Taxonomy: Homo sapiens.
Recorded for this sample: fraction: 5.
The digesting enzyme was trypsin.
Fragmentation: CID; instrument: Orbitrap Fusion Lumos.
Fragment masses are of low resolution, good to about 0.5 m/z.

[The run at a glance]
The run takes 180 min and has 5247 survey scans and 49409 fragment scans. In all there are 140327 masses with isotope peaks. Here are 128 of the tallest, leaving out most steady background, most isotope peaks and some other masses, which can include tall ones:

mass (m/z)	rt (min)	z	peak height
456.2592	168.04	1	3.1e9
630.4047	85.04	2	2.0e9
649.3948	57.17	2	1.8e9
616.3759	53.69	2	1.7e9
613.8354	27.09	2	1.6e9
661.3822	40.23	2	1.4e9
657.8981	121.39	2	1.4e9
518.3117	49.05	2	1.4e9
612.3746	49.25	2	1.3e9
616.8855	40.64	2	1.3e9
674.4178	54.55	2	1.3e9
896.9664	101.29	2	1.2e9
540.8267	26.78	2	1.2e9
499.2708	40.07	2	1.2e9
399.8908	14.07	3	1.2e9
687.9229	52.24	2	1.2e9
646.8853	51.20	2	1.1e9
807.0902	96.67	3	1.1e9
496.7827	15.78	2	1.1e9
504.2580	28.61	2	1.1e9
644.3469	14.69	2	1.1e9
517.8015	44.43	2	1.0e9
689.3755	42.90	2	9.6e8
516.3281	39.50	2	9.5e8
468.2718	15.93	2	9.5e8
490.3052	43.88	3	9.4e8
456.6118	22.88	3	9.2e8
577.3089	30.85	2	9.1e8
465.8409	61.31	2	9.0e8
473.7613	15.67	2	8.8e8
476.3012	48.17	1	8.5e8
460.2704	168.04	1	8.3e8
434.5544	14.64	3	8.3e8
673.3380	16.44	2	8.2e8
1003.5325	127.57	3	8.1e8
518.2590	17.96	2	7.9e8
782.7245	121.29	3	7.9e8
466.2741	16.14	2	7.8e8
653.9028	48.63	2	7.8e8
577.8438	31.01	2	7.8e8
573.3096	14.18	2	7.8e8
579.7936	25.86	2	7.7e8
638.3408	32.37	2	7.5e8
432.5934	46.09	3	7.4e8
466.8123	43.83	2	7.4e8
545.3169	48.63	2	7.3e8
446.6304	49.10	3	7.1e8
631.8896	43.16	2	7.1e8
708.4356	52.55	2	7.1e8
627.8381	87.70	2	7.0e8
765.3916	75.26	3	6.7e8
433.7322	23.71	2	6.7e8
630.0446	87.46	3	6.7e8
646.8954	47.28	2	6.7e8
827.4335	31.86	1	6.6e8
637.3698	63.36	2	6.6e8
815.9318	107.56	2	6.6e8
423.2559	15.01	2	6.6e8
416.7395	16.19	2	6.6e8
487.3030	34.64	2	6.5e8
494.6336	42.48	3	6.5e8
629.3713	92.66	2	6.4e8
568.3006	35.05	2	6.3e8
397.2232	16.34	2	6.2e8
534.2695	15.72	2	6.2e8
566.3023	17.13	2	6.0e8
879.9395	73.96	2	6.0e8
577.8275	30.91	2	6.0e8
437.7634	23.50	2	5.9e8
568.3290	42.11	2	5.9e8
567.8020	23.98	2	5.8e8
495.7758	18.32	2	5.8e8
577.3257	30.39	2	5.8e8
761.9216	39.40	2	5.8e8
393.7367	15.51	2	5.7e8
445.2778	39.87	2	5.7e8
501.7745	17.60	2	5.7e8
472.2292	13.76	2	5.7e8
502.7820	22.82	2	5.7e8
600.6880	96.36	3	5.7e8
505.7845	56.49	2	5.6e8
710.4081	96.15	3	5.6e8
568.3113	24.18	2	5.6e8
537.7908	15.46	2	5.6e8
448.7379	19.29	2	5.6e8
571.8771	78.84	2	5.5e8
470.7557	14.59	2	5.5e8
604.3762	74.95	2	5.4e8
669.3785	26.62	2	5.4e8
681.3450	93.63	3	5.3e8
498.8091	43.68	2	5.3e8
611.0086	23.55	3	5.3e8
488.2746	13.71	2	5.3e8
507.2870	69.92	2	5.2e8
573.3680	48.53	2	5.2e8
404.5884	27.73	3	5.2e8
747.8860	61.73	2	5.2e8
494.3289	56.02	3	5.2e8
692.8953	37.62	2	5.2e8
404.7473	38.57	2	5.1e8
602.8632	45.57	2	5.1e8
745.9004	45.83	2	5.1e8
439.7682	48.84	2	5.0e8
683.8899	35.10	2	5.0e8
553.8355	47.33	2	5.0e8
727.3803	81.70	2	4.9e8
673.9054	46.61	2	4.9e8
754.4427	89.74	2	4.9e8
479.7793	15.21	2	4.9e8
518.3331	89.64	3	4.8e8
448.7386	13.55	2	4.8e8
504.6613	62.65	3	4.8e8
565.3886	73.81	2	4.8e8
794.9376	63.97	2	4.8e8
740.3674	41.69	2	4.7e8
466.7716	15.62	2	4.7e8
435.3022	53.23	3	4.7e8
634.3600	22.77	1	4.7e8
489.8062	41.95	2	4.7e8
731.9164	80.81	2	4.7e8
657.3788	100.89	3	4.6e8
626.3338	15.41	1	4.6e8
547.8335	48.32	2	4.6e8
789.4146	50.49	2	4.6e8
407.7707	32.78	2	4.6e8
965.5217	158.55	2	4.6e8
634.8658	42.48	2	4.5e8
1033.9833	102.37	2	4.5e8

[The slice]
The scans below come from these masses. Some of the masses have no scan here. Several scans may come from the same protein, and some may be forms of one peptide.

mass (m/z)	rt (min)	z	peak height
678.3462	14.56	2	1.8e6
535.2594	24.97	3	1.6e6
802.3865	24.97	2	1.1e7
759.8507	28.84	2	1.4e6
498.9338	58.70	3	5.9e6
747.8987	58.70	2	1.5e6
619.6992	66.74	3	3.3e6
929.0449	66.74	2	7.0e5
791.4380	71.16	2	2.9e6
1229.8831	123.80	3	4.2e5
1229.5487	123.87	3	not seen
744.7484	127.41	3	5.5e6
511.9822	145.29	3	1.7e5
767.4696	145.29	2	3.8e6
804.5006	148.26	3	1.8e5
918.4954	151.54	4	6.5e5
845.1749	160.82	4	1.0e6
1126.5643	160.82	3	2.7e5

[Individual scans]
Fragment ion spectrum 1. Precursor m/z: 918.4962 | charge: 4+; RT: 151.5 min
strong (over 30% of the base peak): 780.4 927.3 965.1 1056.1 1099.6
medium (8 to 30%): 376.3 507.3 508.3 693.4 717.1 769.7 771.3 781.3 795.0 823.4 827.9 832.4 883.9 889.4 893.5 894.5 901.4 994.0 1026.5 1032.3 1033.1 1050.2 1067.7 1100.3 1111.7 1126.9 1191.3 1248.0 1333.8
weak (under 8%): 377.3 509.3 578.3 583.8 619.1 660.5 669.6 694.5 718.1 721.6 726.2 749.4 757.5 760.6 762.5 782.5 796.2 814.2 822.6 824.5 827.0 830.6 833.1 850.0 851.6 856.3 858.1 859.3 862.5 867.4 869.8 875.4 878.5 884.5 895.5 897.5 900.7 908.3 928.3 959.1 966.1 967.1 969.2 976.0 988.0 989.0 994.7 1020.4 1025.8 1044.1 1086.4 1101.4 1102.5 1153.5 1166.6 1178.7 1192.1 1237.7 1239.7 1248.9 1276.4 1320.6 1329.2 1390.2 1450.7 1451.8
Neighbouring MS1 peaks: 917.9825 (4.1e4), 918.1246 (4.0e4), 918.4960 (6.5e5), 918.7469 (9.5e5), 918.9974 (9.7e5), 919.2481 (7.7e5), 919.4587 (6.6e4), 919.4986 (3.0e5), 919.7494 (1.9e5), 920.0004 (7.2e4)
Leading candidate: unknown

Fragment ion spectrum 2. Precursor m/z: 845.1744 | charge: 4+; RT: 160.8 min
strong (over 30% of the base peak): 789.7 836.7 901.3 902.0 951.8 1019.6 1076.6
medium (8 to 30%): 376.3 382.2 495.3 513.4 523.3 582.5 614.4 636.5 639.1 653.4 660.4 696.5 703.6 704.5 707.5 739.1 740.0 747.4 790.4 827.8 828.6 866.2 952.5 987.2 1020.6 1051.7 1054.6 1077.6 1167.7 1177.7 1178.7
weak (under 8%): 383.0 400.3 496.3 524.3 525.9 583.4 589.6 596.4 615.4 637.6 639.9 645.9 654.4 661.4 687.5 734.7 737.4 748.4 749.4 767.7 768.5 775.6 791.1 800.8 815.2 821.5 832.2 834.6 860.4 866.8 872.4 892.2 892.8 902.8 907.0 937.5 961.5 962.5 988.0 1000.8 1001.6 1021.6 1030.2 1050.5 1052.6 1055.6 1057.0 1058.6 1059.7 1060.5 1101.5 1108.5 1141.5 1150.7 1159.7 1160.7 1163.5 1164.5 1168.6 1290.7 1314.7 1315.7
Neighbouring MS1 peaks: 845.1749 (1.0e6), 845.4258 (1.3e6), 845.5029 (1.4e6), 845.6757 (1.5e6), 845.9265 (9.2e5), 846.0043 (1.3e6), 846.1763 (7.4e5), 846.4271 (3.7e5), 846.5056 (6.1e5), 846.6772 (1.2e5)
Leading candidate: [+229.1629]-MGMEAVMALLEATPDTPAC[+57.0215]VVTLSGNQSVR (prob. 0.90)
Marked peaks: b9^2 = 582.5 | b10^2 = 639.1 | b12^2 = 739.1 | y7 = 747.4 | y7+i = 748.4 | b13^2 = 789.7 | y8 = 860.4 | y17^2 = 901.3 | y18^2 = 951.8 | y19^2 = 987.2 | b8 = 1050.5 | y20^2 = 1051.7 | b9 = 1163.5

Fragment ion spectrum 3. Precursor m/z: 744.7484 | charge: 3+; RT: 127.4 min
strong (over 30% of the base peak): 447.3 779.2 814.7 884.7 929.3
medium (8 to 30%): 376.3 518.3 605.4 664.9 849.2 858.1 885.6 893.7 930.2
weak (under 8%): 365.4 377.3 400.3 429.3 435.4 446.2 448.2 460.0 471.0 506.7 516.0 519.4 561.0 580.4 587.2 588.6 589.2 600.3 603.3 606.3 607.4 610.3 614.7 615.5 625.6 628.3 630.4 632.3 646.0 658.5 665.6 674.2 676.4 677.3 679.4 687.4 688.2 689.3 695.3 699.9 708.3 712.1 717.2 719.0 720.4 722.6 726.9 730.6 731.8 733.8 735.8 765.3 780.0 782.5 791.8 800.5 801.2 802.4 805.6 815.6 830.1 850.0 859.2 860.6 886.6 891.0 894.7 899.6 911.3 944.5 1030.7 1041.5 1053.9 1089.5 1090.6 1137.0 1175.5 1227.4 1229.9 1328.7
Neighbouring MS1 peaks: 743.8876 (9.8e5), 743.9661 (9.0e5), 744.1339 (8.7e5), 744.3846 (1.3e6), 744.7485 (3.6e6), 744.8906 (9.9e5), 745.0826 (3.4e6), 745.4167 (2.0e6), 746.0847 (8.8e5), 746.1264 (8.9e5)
Leading candidate: [+229.1629]-IC[+57.0215]QADIVEAVDIASAAK[+229.1629] (prob. 0.90)
Marked peaks: y1 = 376.3 | y1+i = 377.3 | y2-H2O = 429.3 | y2 = 447.3 | y2+i = 448.2 | y3 = 518.3 | y3+i = 519.4 | a3 = 603.3 | y4 = 605.4 | b9^2 = 615.5 | b10^2 = 664.9 | y5 = 676.4 | y5+i = 677.3 | b12^2 = 779.2 | b13^2 = 814.7 | b14-H2O^2 = 849.2 | b14^2 = 858.1 | b15-H2O^2 = 884.7 | b15^2 = 893.7 | b16^2 = 929.3

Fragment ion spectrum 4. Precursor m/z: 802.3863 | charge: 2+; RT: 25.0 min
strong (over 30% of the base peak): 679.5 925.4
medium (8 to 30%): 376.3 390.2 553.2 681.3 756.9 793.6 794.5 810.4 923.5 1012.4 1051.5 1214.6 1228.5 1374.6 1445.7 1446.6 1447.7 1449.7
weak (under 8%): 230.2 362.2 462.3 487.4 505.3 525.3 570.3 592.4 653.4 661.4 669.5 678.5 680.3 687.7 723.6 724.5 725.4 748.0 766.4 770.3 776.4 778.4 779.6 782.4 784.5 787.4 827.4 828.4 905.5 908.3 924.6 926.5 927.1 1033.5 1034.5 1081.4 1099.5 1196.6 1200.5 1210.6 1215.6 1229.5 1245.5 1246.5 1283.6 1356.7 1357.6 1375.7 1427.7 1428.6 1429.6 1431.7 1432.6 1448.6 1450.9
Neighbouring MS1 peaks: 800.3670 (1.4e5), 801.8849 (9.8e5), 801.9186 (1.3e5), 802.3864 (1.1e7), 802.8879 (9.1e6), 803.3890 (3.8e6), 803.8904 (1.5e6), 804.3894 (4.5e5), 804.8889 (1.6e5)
Leading candidate: [+229.1629]-C[+57.0215]YQEDSSEK[+229.1629] (prob. 0.99)
Marked peaks: a1 = 362.2 | y1 = 376.3 | b1 = 390.2 | y2 = 505.3 | a2 = 525.3 | b2 = 553.2 | y3 = 592.4 | a3 = 653.4 | y4-H2O = 661.4 | y4 = 679.5 | y4+i = 680.3 | b3 = 681.3 | y5-H2O = 776.4 | a4 = 782.4 | prec-H2O^2 = 793.6 | y5 = 794.5 | b4 = 810.4 | y6-H2O = 905.5 | y6 = 923.5 | y6+i = 924.6 | b5 = 925.4 | b5+i = 926.5 | b6 = 1012.4 | y7-H2O = 1033.5 | y7-NH3 = 1034.5 | y7 = 1051.5 | b7 = 1099.5 | y8-H2O = 1196.6 | b8-H2O = 1210.6 | y8 = 1214.6 | y8+i = 1215.6 | b8 = 1228.5 | b8+i = 1229.5

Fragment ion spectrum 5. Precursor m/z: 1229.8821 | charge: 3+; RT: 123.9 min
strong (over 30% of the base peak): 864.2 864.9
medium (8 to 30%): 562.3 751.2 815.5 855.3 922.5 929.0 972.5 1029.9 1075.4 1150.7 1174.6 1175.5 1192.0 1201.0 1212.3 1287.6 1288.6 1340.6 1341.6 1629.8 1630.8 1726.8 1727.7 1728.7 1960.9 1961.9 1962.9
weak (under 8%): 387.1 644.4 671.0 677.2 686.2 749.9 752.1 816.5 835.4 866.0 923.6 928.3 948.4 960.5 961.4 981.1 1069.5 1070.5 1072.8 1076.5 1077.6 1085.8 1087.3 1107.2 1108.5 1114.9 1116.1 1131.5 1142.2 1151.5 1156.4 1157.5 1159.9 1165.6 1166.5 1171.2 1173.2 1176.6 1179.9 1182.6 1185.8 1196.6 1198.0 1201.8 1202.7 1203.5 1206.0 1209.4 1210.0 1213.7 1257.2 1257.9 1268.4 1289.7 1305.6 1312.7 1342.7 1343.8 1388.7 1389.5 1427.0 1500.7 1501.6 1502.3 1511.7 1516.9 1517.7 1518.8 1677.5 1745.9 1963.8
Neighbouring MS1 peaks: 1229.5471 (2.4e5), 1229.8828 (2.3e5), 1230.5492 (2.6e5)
Leading candidate: [+229.1629]-NDGDSIEDVLTQIDSEPEC[+57.0215]PSSFSSADNLC[+57.0215]R with an M+1 precursor (prob. 0.65); else [+229.1629]-N[+0.9840]DGDSIEDVLTQIDSEPEC[+57.0215]PSSFSSADNLC[+57.0215]R (prob. 0.25); else [+229.1629]-NDGDSIEDVLTQ[+0.9840]IDSEPEC[+57.0215]PSSFSSADNLC[+57.0215]R (prob. 0.10)
The extra dalton could be deamidation or an isotope peak.
Marked peaks for the first candidate: y4 = 562.3 | y5 = 677.2 | y13^2 = 751.2 | y14^2 or b13^2 = 815.5 | y7 = 835.4 | y15-H2O^2 or y15-NH3^2 = 855.3 | y15^2 = 864.2 | y8 = 922.5 | y8+i = 923.6 | b7 = 960.5 | b16^2 = 981.1 | b17^2 or y18^2 = 1029.9 | y9 = 1069.5 | b8 = 1075.4 | b8+i = 1076.5 | b9 = 1174.6 | b9+i = 1175.5 | y21^2 = 1201.0 | b10 = 1287.6 | y12 = 1340.6 | b11 = 1388.7 | y13 = 1500.7 | y13+i = 1501.6 | b12 = 1516.9 | b12+i = 1517.7 | b13 or y14 = 1629.8 | y15 or b14-H2O = 1726.8 | b14-NH3 = 1727.7 | b14-NH3+i = 1728.7 | b16 = 1960.9 | b16+i = 1961.9

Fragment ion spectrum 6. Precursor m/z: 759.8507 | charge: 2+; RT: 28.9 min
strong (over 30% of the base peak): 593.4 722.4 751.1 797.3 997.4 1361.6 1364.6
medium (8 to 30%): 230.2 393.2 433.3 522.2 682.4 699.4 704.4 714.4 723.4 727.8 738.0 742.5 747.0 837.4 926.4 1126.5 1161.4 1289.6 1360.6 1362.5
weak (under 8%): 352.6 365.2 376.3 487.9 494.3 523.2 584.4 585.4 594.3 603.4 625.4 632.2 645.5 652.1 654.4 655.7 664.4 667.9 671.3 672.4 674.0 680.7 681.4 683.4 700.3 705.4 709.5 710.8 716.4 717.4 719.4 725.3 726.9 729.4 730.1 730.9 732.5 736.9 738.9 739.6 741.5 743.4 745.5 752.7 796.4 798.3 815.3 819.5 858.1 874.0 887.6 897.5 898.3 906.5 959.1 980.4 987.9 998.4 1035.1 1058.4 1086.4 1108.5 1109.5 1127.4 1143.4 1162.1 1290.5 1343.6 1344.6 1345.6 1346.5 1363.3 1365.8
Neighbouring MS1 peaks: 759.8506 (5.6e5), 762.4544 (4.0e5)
Leading candidate: [+229.1629]-YEC[+57.0215]DEC[+57.0215]GK[+229.1629] (prob. 0.99)
Marked peaks: a1 = 365.2 | y1 = 376.3 | b1 = 393.2 | y2 = 433.3 | a2 = 494.3 | b2 = 522.2 | b2+i = 523.2 | y3 = 593.4 | y3+i = 594.3 | a3 = 654.4 | b3 = 682.4 | b3+i = 683.4 | y4-H2O = 704.4 | y4 = 722.4 | y4+i = 723.4 | prec-H2O^2 = 751.1 | b4 = 797.3 | b4+i = 798.3 | y5 = 837.4 | b5 = 926.4 | y6-NH3 = 980.4 | y6 = 997.4 | y6+i = 998.4 | a6 = 1058.4 | b6 = 1086.4 | y7-H2O = 1108.5 | y7 = 1126.5 | y7+i = 1127.4 | b7 = 1143.4

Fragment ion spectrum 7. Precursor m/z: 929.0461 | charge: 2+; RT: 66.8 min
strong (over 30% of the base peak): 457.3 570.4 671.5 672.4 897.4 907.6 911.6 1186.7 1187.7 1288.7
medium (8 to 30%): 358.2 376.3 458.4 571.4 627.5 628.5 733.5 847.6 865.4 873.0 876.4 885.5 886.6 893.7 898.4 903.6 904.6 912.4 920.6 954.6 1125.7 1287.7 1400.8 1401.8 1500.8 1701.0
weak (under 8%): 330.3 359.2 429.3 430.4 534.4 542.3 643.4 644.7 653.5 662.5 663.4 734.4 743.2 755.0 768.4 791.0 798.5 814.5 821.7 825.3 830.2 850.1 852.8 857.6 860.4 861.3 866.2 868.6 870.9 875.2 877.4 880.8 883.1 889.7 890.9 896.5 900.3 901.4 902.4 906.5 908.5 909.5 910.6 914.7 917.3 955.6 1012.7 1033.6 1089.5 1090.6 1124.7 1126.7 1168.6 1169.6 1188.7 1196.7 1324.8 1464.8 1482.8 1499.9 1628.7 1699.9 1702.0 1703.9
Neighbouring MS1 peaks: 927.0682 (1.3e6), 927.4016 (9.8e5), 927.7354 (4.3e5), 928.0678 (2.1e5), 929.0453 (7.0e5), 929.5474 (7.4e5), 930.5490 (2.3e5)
Leading candidate: [+229.1629]-QVITPGEGIAQSAK[+229.1629] (prob. 0.99)
Marked peaks: a1 = 330.3 | b1 = 358.2 | y1 = 376.3 | b2 = 457.3 | b2+i = 458.4 | y3 = 534.4 | a3 = 542.3 | b3 = 570.4 | b3+i = 571.4 | a4 = 643.4 | b4-H2O = 653.5 | y4 = 662.5 | y4+i = 663.4 | b4 = 671.5 | y5 = 733.5 | b5 = 768.4 | y7-H2O = 885.5 | y7 = 903.6 | y7+i = 904.6 | b7 = 954.6 | b7+i = 955.6 | b9 = 1124.7 | y10-H2O = 1168.6 | y10 = 1186.7 | y11 = 1287.7 | y12 = 1400.8 | b13-NH3 = 1464.8 | y13-NH3 = 1482.8 | y13 = 1499.9

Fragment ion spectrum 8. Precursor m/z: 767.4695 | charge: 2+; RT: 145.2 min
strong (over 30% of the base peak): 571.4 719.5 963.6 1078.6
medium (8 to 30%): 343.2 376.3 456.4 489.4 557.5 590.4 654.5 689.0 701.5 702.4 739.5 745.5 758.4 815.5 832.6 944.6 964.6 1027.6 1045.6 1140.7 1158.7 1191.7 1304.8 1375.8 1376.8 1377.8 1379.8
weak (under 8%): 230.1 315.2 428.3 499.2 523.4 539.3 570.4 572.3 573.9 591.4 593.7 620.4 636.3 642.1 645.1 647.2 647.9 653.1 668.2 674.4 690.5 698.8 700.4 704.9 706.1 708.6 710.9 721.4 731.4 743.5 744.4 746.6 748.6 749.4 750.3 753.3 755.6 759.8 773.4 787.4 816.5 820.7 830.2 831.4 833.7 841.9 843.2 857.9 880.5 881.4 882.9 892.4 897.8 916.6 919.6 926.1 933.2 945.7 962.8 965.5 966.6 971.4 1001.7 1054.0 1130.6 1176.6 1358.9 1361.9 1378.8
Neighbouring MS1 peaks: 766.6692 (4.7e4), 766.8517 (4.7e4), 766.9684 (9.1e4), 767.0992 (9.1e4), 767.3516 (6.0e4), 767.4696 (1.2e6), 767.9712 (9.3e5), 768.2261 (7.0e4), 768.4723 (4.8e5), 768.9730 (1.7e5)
Leading candidate: [+229.1629]-LLDMIETLK[+229.1629] (prob. 0.99)
Marked peaks: a1 = 315.2 | b1 = 343.2 | y1 = 376.3 | a2 = 428.3 | b2 = 456.4 | y2 = 489.4 | b3 = 571.4 | y3 = 590.4 | y3+i = 591.4 | a4 = 674.4 | y4-H2O = 701.5 | b4 = 702.4 | y4 = 719.5 | prec-H2O^2 = 758.4 | b5 = 815.5 | b5+i = 816.5 | y5 = 832.6 | y5+i = 833.7 | b6 = 944.6 | y6 = 963.6 | y6+i = 964.6 | b7-H2O = 1027.6 | b7 = 1045.6 | y7 = 1078.6 | b8-H2O = 1140.7 | b8 = 1158.7 | y8 = 1191.7

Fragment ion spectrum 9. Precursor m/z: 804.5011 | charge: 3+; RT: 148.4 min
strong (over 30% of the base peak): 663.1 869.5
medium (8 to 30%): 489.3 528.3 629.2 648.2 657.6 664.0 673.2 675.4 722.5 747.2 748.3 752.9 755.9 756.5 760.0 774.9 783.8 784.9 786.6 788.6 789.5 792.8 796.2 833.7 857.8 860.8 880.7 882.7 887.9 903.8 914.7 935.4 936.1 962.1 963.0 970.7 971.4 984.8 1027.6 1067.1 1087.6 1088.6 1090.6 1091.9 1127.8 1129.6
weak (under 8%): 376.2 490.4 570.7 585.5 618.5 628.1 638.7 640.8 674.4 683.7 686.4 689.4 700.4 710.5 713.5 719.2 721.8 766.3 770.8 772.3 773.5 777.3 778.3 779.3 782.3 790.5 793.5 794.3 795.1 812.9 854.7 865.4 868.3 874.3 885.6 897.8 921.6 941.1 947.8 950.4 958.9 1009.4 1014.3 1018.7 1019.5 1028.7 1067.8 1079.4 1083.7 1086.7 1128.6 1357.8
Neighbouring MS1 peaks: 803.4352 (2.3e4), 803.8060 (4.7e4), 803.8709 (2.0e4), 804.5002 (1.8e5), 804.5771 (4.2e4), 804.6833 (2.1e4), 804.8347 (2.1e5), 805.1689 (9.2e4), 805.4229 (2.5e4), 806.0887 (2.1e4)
Leading candidate: [+229.1629]-EILLK[+229.1629]GPDWILGEIK[+229.1629] (prob. 0.99)
Marked peaks: y1 = 376.2 | y2 = 489.3 | b5^2 = 528.3 | b3 = 585.5 | y3 = 618.5 | b8^2 = 663.1 | y4 = 675.4 | b9-H2O^2 = 747.2 | b9^2 = 755.9 | y5 = 788.6 | y5+i = 789.5 | y11^2 = 857.8 | b11^2 = 869.5 | b12^2 = 897.8 | y13^2 = 970.7 | y14^2 or a5 = 1027.6 | y7 = 1087.6 | y7+i = 1088.6

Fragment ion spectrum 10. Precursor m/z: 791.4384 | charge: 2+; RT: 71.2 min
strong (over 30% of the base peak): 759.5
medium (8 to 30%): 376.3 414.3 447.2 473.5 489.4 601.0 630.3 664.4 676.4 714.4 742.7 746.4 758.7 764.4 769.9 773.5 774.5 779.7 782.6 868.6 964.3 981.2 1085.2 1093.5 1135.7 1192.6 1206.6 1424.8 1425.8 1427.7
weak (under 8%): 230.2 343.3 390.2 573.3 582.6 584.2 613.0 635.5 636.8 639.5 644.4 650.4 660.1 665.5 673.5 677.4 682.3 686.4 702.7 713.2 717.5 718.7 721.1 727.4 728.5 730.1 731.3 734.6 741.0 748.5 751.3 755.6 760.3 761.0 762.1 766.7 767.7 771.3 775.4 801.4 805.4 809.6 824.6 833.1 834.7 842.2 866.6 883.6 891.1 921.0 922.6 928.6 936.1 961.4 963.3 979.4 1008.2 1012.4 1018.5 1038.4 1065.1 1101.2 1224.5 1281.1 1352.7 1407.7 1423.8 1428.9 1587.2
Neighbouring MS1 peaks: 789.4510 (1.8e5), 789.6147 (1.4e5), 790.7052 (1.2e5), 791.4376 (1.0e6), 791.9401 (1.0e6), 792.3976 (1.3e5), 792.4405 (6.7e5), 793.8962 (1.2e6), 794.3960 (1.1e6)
Leading candidate: [+229.1629]-C[+57.0215]GPGLSYEIK[+229.1629] (prob. 0.99)
Marked peaks: y1 = 376.3 | b1 = 390.2 | b2 = 447.2 | y2 = 489.4 | a4 = 573.3 | a5 = 686.4 | b5 = 714.4 | y4-NH3 = 764.4 | a6 = 773.5 | prec-H2O^2 = 782.6 | b6 = 801.4 | y5 = 868.6 | b8 = 1093.5 | y8 = 1135.7 | y9 = 1192.6 | b9 = 1206.6

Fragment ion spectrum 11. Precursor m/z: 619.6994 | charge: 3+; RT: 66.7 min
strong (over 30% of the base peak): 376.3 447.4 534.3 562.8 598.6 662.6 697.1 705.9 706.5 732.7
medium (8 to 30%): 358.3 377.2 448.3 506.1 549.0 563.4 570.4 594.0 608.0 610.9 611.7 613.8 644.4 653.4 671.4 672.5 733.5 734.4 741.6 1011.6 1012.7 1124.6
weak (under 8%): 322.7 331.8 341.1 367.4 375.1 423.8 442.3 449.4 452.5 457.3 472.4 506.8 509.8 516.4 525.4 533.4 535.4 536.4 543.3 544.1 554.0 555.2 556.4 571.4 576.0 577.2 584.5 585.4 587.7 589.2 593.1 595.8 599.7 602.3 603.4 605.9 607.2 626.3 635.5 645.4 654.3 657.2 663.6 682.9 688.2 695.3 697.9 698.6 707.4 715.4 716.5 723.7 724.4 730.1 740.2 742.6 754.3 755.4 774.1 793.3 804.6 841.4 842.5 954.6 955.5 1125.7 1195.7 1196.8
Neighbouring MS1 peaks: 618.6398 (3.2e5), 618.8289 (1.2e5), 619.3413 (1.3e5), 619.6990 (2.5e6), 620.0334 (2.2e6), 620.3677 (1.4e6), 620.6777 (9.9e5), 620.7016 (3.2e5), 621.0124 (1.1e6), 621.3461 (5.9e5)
Same neutral mass as scan 7, in a different charge state and at about the same time. Shared peaks include that scan's b2, b3, b4, b7, b9, y1, y3 and y5.
Leading candidate: [+229.1629]-QVITPGEGIAQSAK[+229.1629] (prob. 0.99)
Marked peaks: b1 or y1-H2O = 358.3 | y1 = 376.3 | y1+i = 377.2 | y2 = 447.4 | y2+i = 448.3 | b2 = 457.3 | b8^2 = 506.1 | y3-H2O = 516.4 | y3 = 534.3 | y3+i = 535.4 | b9^2 = 562.8 | b3 = 570.4 | b3+i = 571.4 | y10^2 = 594.0 | b10^2 = 598.6 | prec-H2O^3 = 613.8 | y11^2 or y4-H2O = 644.4 | b4-H2O or b11-H2O^2 = 653.4 | b11^2 or y4 = 662.6 | b4 = 671.4 | b4+i = 672.5 | b12-H2O^2 = 697.1 | b12^2 = 705.9 | b13-H2O^2 = 732.7 | y5 = 733.5 | y5+i = 734.4 | b13^2 or y13-H2O^2 = 741.6 | b7 = 954.6 | b7+i = 955.5 | b8 = 1011.6 | b9 = 1124.6 | b9+i = 1125.7 | b10 = 1195.7 | b10+i = 1196.8

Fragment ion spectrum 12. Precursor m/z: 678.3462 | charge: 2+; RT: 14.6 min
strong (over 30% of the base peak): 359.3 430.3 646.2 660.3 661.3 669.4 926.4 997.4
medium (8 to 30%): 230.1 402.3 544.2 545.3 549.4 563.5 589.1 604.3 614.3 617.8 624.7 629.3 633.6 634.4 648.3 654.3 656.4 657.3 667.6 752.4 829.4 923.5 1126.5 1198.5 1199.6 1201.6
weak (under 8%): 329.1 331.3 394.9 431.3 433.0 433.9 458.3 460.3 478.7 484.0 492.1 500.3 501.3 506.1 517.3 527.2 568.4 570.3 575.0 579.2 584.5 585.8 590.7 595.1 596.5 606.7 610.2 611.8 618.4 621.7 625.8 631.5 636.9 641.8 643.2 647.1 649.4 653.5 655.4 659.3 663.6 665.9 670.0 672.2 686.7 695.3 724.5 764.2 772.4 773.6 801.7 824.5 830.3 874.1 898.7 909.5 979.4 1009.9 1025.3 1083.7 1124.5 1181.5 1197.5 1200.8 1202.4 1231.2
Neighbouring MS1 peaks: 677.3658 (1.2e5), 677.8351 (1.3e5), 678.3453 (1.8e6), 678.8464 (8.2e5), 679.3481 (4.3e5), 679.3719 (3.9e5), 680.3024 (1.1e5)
Leading candidate: [+229.1629]-EAPGPAGGGGGGSR (prob. 0.70)
Marked peaks: a1 = 331.3 | b1 = 359.3 | a2 = 402.3 | b2 = 430.3 | b2+i = 431.3 | b3 = 527.2 | b4 = 584.5 | y8 = 604.3 | prec-H2O^2 = 669.4 | a6 = 724.5 | b6 = 752.4 | y10 = 772.4 | y11 = 829.4 | y11+i = 830.3 | y12-NH3 = 909.5 | b9 = 923.5 | y12 = 926.4 | y13-H2O = 979.4 | y13 = 997.4 | b13 = 1181.5

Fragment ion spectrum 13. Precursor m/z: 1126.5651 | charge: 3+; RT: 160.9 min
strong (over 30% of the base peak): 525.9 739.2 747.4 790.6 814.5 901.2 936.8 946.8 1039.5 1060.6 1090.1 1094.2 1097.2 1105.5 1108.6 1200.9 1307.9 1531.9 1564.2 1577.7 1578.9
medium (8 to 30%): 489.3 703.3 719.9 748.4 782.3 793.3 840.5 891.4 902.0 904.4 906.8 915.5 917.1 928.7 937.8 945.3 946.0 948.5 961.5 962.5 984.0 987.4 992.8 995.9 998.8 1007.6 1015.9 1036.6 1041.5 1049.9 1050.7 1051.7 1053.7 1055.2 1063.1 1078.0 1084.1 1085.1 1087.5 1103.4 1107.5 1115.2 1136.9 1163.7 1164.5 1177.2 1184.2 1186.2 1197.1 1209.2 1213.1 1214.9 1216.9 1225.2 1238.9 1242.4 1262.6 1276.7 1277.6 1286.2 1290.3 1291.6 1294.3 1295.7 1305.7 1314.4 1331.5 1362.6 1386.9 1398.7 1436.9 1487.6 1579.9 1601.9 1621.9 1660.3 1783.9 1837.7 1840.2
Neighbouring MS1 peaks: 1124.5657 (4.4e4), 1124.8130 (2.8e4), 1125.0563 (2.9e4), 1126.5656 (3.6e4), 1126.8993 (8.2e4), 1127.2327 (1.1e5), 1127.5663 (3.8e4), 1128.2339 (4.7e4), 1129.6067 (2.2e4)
Same neutral mass as scan 2, in a different charge state and at about the same time. Recurring here: that scan's b8, b9, y7, y17^2 and y20^2.
Leading candidate: [+229.1629]-MGMEAVMALLEATPDTPAC[+57.0215]VVTLSGNQSVR (prob. 0.90)
Marked peaks: y4 = 489.3 | b8^2 = 525.9 | y7 = 747.4 | y7+i = 748.4 | y17^2 = 901.2 | b16^2 = 946.0 | y9 = 961.5 | y9+i = 962.5 | b8 = 1050.7 | y20^2 = 1051.7 | y10 = 1060.6 | b9 = 1163.7 | b21^2 = 1209.2 | b10 = 1276.7 | b10+i = 1277.6 | y14 = 1487.6 | b13 = 1577.7

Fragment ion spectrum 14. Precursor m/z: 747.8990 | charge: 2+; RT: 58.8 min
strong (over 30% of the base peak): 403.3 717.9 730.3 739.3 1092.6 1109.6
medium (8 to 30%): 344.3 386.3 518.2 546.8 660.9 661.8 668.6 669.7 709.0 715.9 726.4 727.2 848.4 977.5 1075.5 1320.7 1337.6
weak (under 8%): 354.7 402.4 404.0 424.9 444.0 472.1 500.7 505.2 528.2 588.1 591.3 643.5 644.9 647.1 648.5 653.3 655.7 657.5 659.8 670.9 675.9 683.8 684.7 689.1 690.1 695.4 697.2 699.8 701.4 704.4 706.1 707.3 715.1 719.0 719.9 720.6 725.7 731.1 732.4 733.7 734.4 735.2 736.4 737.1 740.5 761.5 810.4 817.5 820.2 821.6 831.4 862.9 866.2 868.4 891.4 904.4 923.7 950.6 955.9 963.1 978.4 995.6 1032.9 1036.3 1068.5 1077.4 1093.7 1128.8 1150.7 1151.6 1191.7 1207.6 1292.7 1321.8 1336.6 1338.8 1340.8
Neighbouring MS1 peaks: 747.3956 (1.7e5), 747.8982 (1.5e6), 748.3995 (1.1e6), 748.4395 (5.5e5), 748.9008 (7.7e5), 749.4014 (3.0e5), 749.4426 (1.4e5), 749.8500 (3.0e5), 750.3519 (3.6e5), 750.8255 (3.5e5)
Leading candidate: [+229.1629]-RWIYEDVER (prob. 0.99)
Marked peaks: b1 = 386.3 | y3 = 403.3 | y4 = 518.2 | a3 = 657.5 | b8^2 = 660.9 | prec-H2O^2 = 739.3 | y6 = 810.4 | b4 = 848.4 | b5 = 977.5 | b5+i = 978.4 | b6-NH3 = 1075.5 | b6 = 1092.6 | b6+i = 1093.7 | y8 = 1109.6 | b7 = 1191.7 | a8 = 1292.7 | b8 = 1320.7 | b8+i = 1321.8

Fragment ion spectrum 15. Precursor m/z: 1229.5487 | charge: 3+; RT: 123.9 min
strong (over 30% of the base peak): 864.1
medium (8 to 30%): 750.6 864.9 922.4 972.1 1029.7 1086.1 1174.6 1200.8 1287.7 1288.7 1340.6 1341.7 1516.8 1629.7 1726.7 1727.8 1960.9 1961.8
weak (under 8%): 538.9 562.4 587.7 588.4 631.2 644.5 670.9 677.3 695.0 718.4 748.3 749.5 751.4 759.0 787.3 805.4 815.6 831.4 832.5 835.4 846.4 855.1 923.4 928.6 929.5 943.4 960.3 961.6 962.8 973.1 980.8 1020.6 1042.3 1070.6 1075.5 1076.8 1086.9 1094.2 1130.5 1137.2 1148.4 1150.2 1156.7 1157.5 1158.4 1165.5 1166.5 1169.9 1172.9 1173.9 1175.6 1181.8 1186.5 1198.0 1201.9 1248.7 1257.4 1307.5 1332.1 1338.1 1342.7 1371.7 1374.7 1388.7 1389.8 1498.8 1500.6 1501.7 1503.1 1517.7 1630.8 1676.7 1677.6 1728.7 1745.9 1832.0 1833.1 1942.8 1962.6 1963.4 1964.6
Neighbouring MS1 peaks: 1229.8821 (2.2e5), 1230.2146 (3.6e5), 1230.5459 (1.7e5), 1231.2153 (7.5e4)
Leading candidate: [+229.1629]-NDGDSIEDVLTQIDSEPEC[+57.0215]PSSFSSADNLC[+57.0215]R (prob. 0.99)
Marked peaks: y4 = 562.4 | y12^2 = 670.9 | y5 = 677.3 | b5 = 718.4 | y6 = 748.3 | b6 = 831.4 | b6+i = 832.5 | y7 = 835.4 | y15^2 = 864.1 | y8 = 922.4 | y8+i = 923.4 | y16^2 = 928.6 | y17^2 or b16-H2O^2 = 972.1 | y18^2 or b17^2 = 1029.7 | b8 = 1075.5 | y19^2 = 1086.1 | y20^2 = 1150.2 | b9 = 1174.6 | b9+i = 1175.6 | y21^2 = 1200.8 | b10 = 1287.7 | b10+i = 1288.7 | y12 = 1340.6 | y12+i = 1341.7 | b11-NH3 = 1371.7 | b11 = 1388.7 | b11+i = 1389.8 | b12-H2O = 1498.8 | y13 = 1500.6 | y13+i = 1501.7 | b12 = 1516.8 | b12+i = 1517.7 | y14 = 1629.7 | y14+i = 1630.8 | y15 = 1726.7 | y15+i = 1727.8 | b15 = 1832.0 | b15+i = 1833.1 | y17 = 1942.8 | b16 = 1960.9 | b16+i = 1961.8

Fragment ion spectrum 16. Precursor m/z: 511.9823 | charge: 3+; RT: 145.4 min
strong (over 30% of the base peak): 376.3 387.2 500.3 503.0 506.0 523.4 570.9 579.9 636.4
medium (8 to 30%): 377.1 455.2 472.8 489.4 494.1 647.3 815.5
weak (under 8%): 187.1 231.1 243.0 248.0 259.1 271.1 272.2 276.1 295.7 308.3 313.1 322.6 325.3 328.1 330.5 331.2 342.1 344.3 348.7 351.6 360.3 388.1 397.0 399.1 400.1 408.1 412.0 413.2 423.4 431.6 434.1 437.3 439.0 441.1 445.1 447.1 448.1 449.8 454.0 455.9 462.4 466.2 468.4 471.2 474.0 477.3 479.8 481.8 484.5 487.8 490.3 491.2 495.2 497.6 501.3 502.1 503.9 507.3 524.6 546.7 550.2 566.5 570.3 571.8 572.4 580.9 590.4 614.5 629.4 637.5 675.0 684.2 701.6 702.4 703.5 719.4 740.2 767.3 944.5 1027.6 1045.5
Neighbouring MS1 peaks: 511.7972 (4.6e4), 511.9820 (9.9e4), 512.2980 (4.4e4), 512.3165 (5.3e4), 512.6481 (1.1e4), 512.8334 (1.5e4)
The same neutral mass as scan 8, in a different charge state and at about the same time. The peaks in common include scan 8's b4, b5, b6, b7, y1, y2 and y3.
Leading candidate: [+229.1629]-LLDMIETLK[+229.1629] (prob. 0.99)
Marked peaks: y3^2 = 295.7 | y4^2 = 360.3 | y1 = 376.3 | y1+i = 377.1 | b6^2 = 472.8 | y2 = 489.4 | y2+i = 490.3 | prec-H2O^3 = 506.0 | b7^2 = 523.4 | b8-H2O^2 = 570.9 | b8^2 = 579.9 | y3 = 590.4 | b4 = 702.4 | b4+i = 703.5 | b5 = 815.5 | b6 = 944.5 | b7 = 1045.5

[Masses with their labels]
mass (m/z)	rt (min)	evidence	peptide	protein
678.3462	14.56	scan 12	[+229.1629]-EAPGPAGGGGGGSR (uncertain)	TRIR, if the peptide is right
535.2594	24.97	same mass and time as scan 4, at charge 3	[+229.1629]-C[+57.0215]YQEDSSEK[+229.1629]	KDM2A
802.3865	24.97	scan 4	[+229.1629]-C[+57.0215]YQEDSSEK[+229.1629]	KDM2A
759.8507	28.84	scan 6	[+229.1629]-YEC[+57.0215]DEC[+57.0215]GK[+229.1629]	ZKSCAN8 (or a close relative)
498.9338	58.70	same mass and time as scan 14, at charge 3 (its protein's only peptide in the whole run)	[+229.1629]-RWIYEDVER	CALU (rests on one peptide)
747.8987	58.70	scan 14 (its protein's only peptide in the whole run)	[+229.1629]-RWIYEDVER	CALU (rests on one peptide)
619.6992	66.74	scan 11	[+229.1629]-QVITPGEGIAQSAK[+229.1629]	YEATS2
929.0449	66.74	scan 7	[+229.1629]-QVITPGEGIAQSAK[+229.1629]	YEATS2
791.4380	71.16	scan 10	[+229.1629]-C[+57.0215]GPGLSYEIK[+229.1629]	FNDC3A
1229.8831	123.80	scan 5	[+229.1629]-NDGDSIEDVLTQIDSEPEC[+57.0215]PSSFSSADNLC[+57.0215]R with an M+1 precursor (uncertain)	YEATS2
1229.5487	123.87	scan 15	[+229.1629]-NDGDSIEDVLTQIDSEPEC[+57.0215]PSSFSSADNLC[+57.0215]R	YEATS2
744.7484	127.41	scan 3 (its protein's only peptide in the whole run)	[+229.1629]-IC[+57.0215]QADIVEAVDIASAAK[+229.1629]	WDR46 (rests on one peptide)
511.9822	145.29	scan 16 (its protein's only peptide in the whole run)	[+229.1629]-LLDMIETLK[+229.1629]	SGMS1 (rests on one peptide)
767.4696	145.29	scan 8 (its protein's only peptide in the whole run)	[+229.1629]-LLDMIETLK[+229.1629]	SGMS1 (rests on one peptide)
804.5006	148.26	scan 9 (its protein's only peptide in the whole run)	[+229.1629]-EILLK[+229.1629]GPDWILGEIK[+229.1629]	NDUFV1 (rests on one peptide)
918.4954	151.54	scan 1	unassigned	-
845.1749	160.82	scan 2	[+229.1629]-MGMEAVMALLEATPDTPAC[+57.0215]VVTLSGNQSVR	PFKL
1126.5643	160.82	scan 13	[+229.1629]-MGMEAVMALLEATPDTPAC[+57.0215]VVTLSGNQSVR	PFKL

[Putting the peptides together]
- Scans 5, 7, 11 and 15: 2 peptides of YEATS domain-containing protein 2 (YEATS2, Q9ULM3). These scans cover residues 631-644 and 1245-1275 of its 1422 residues.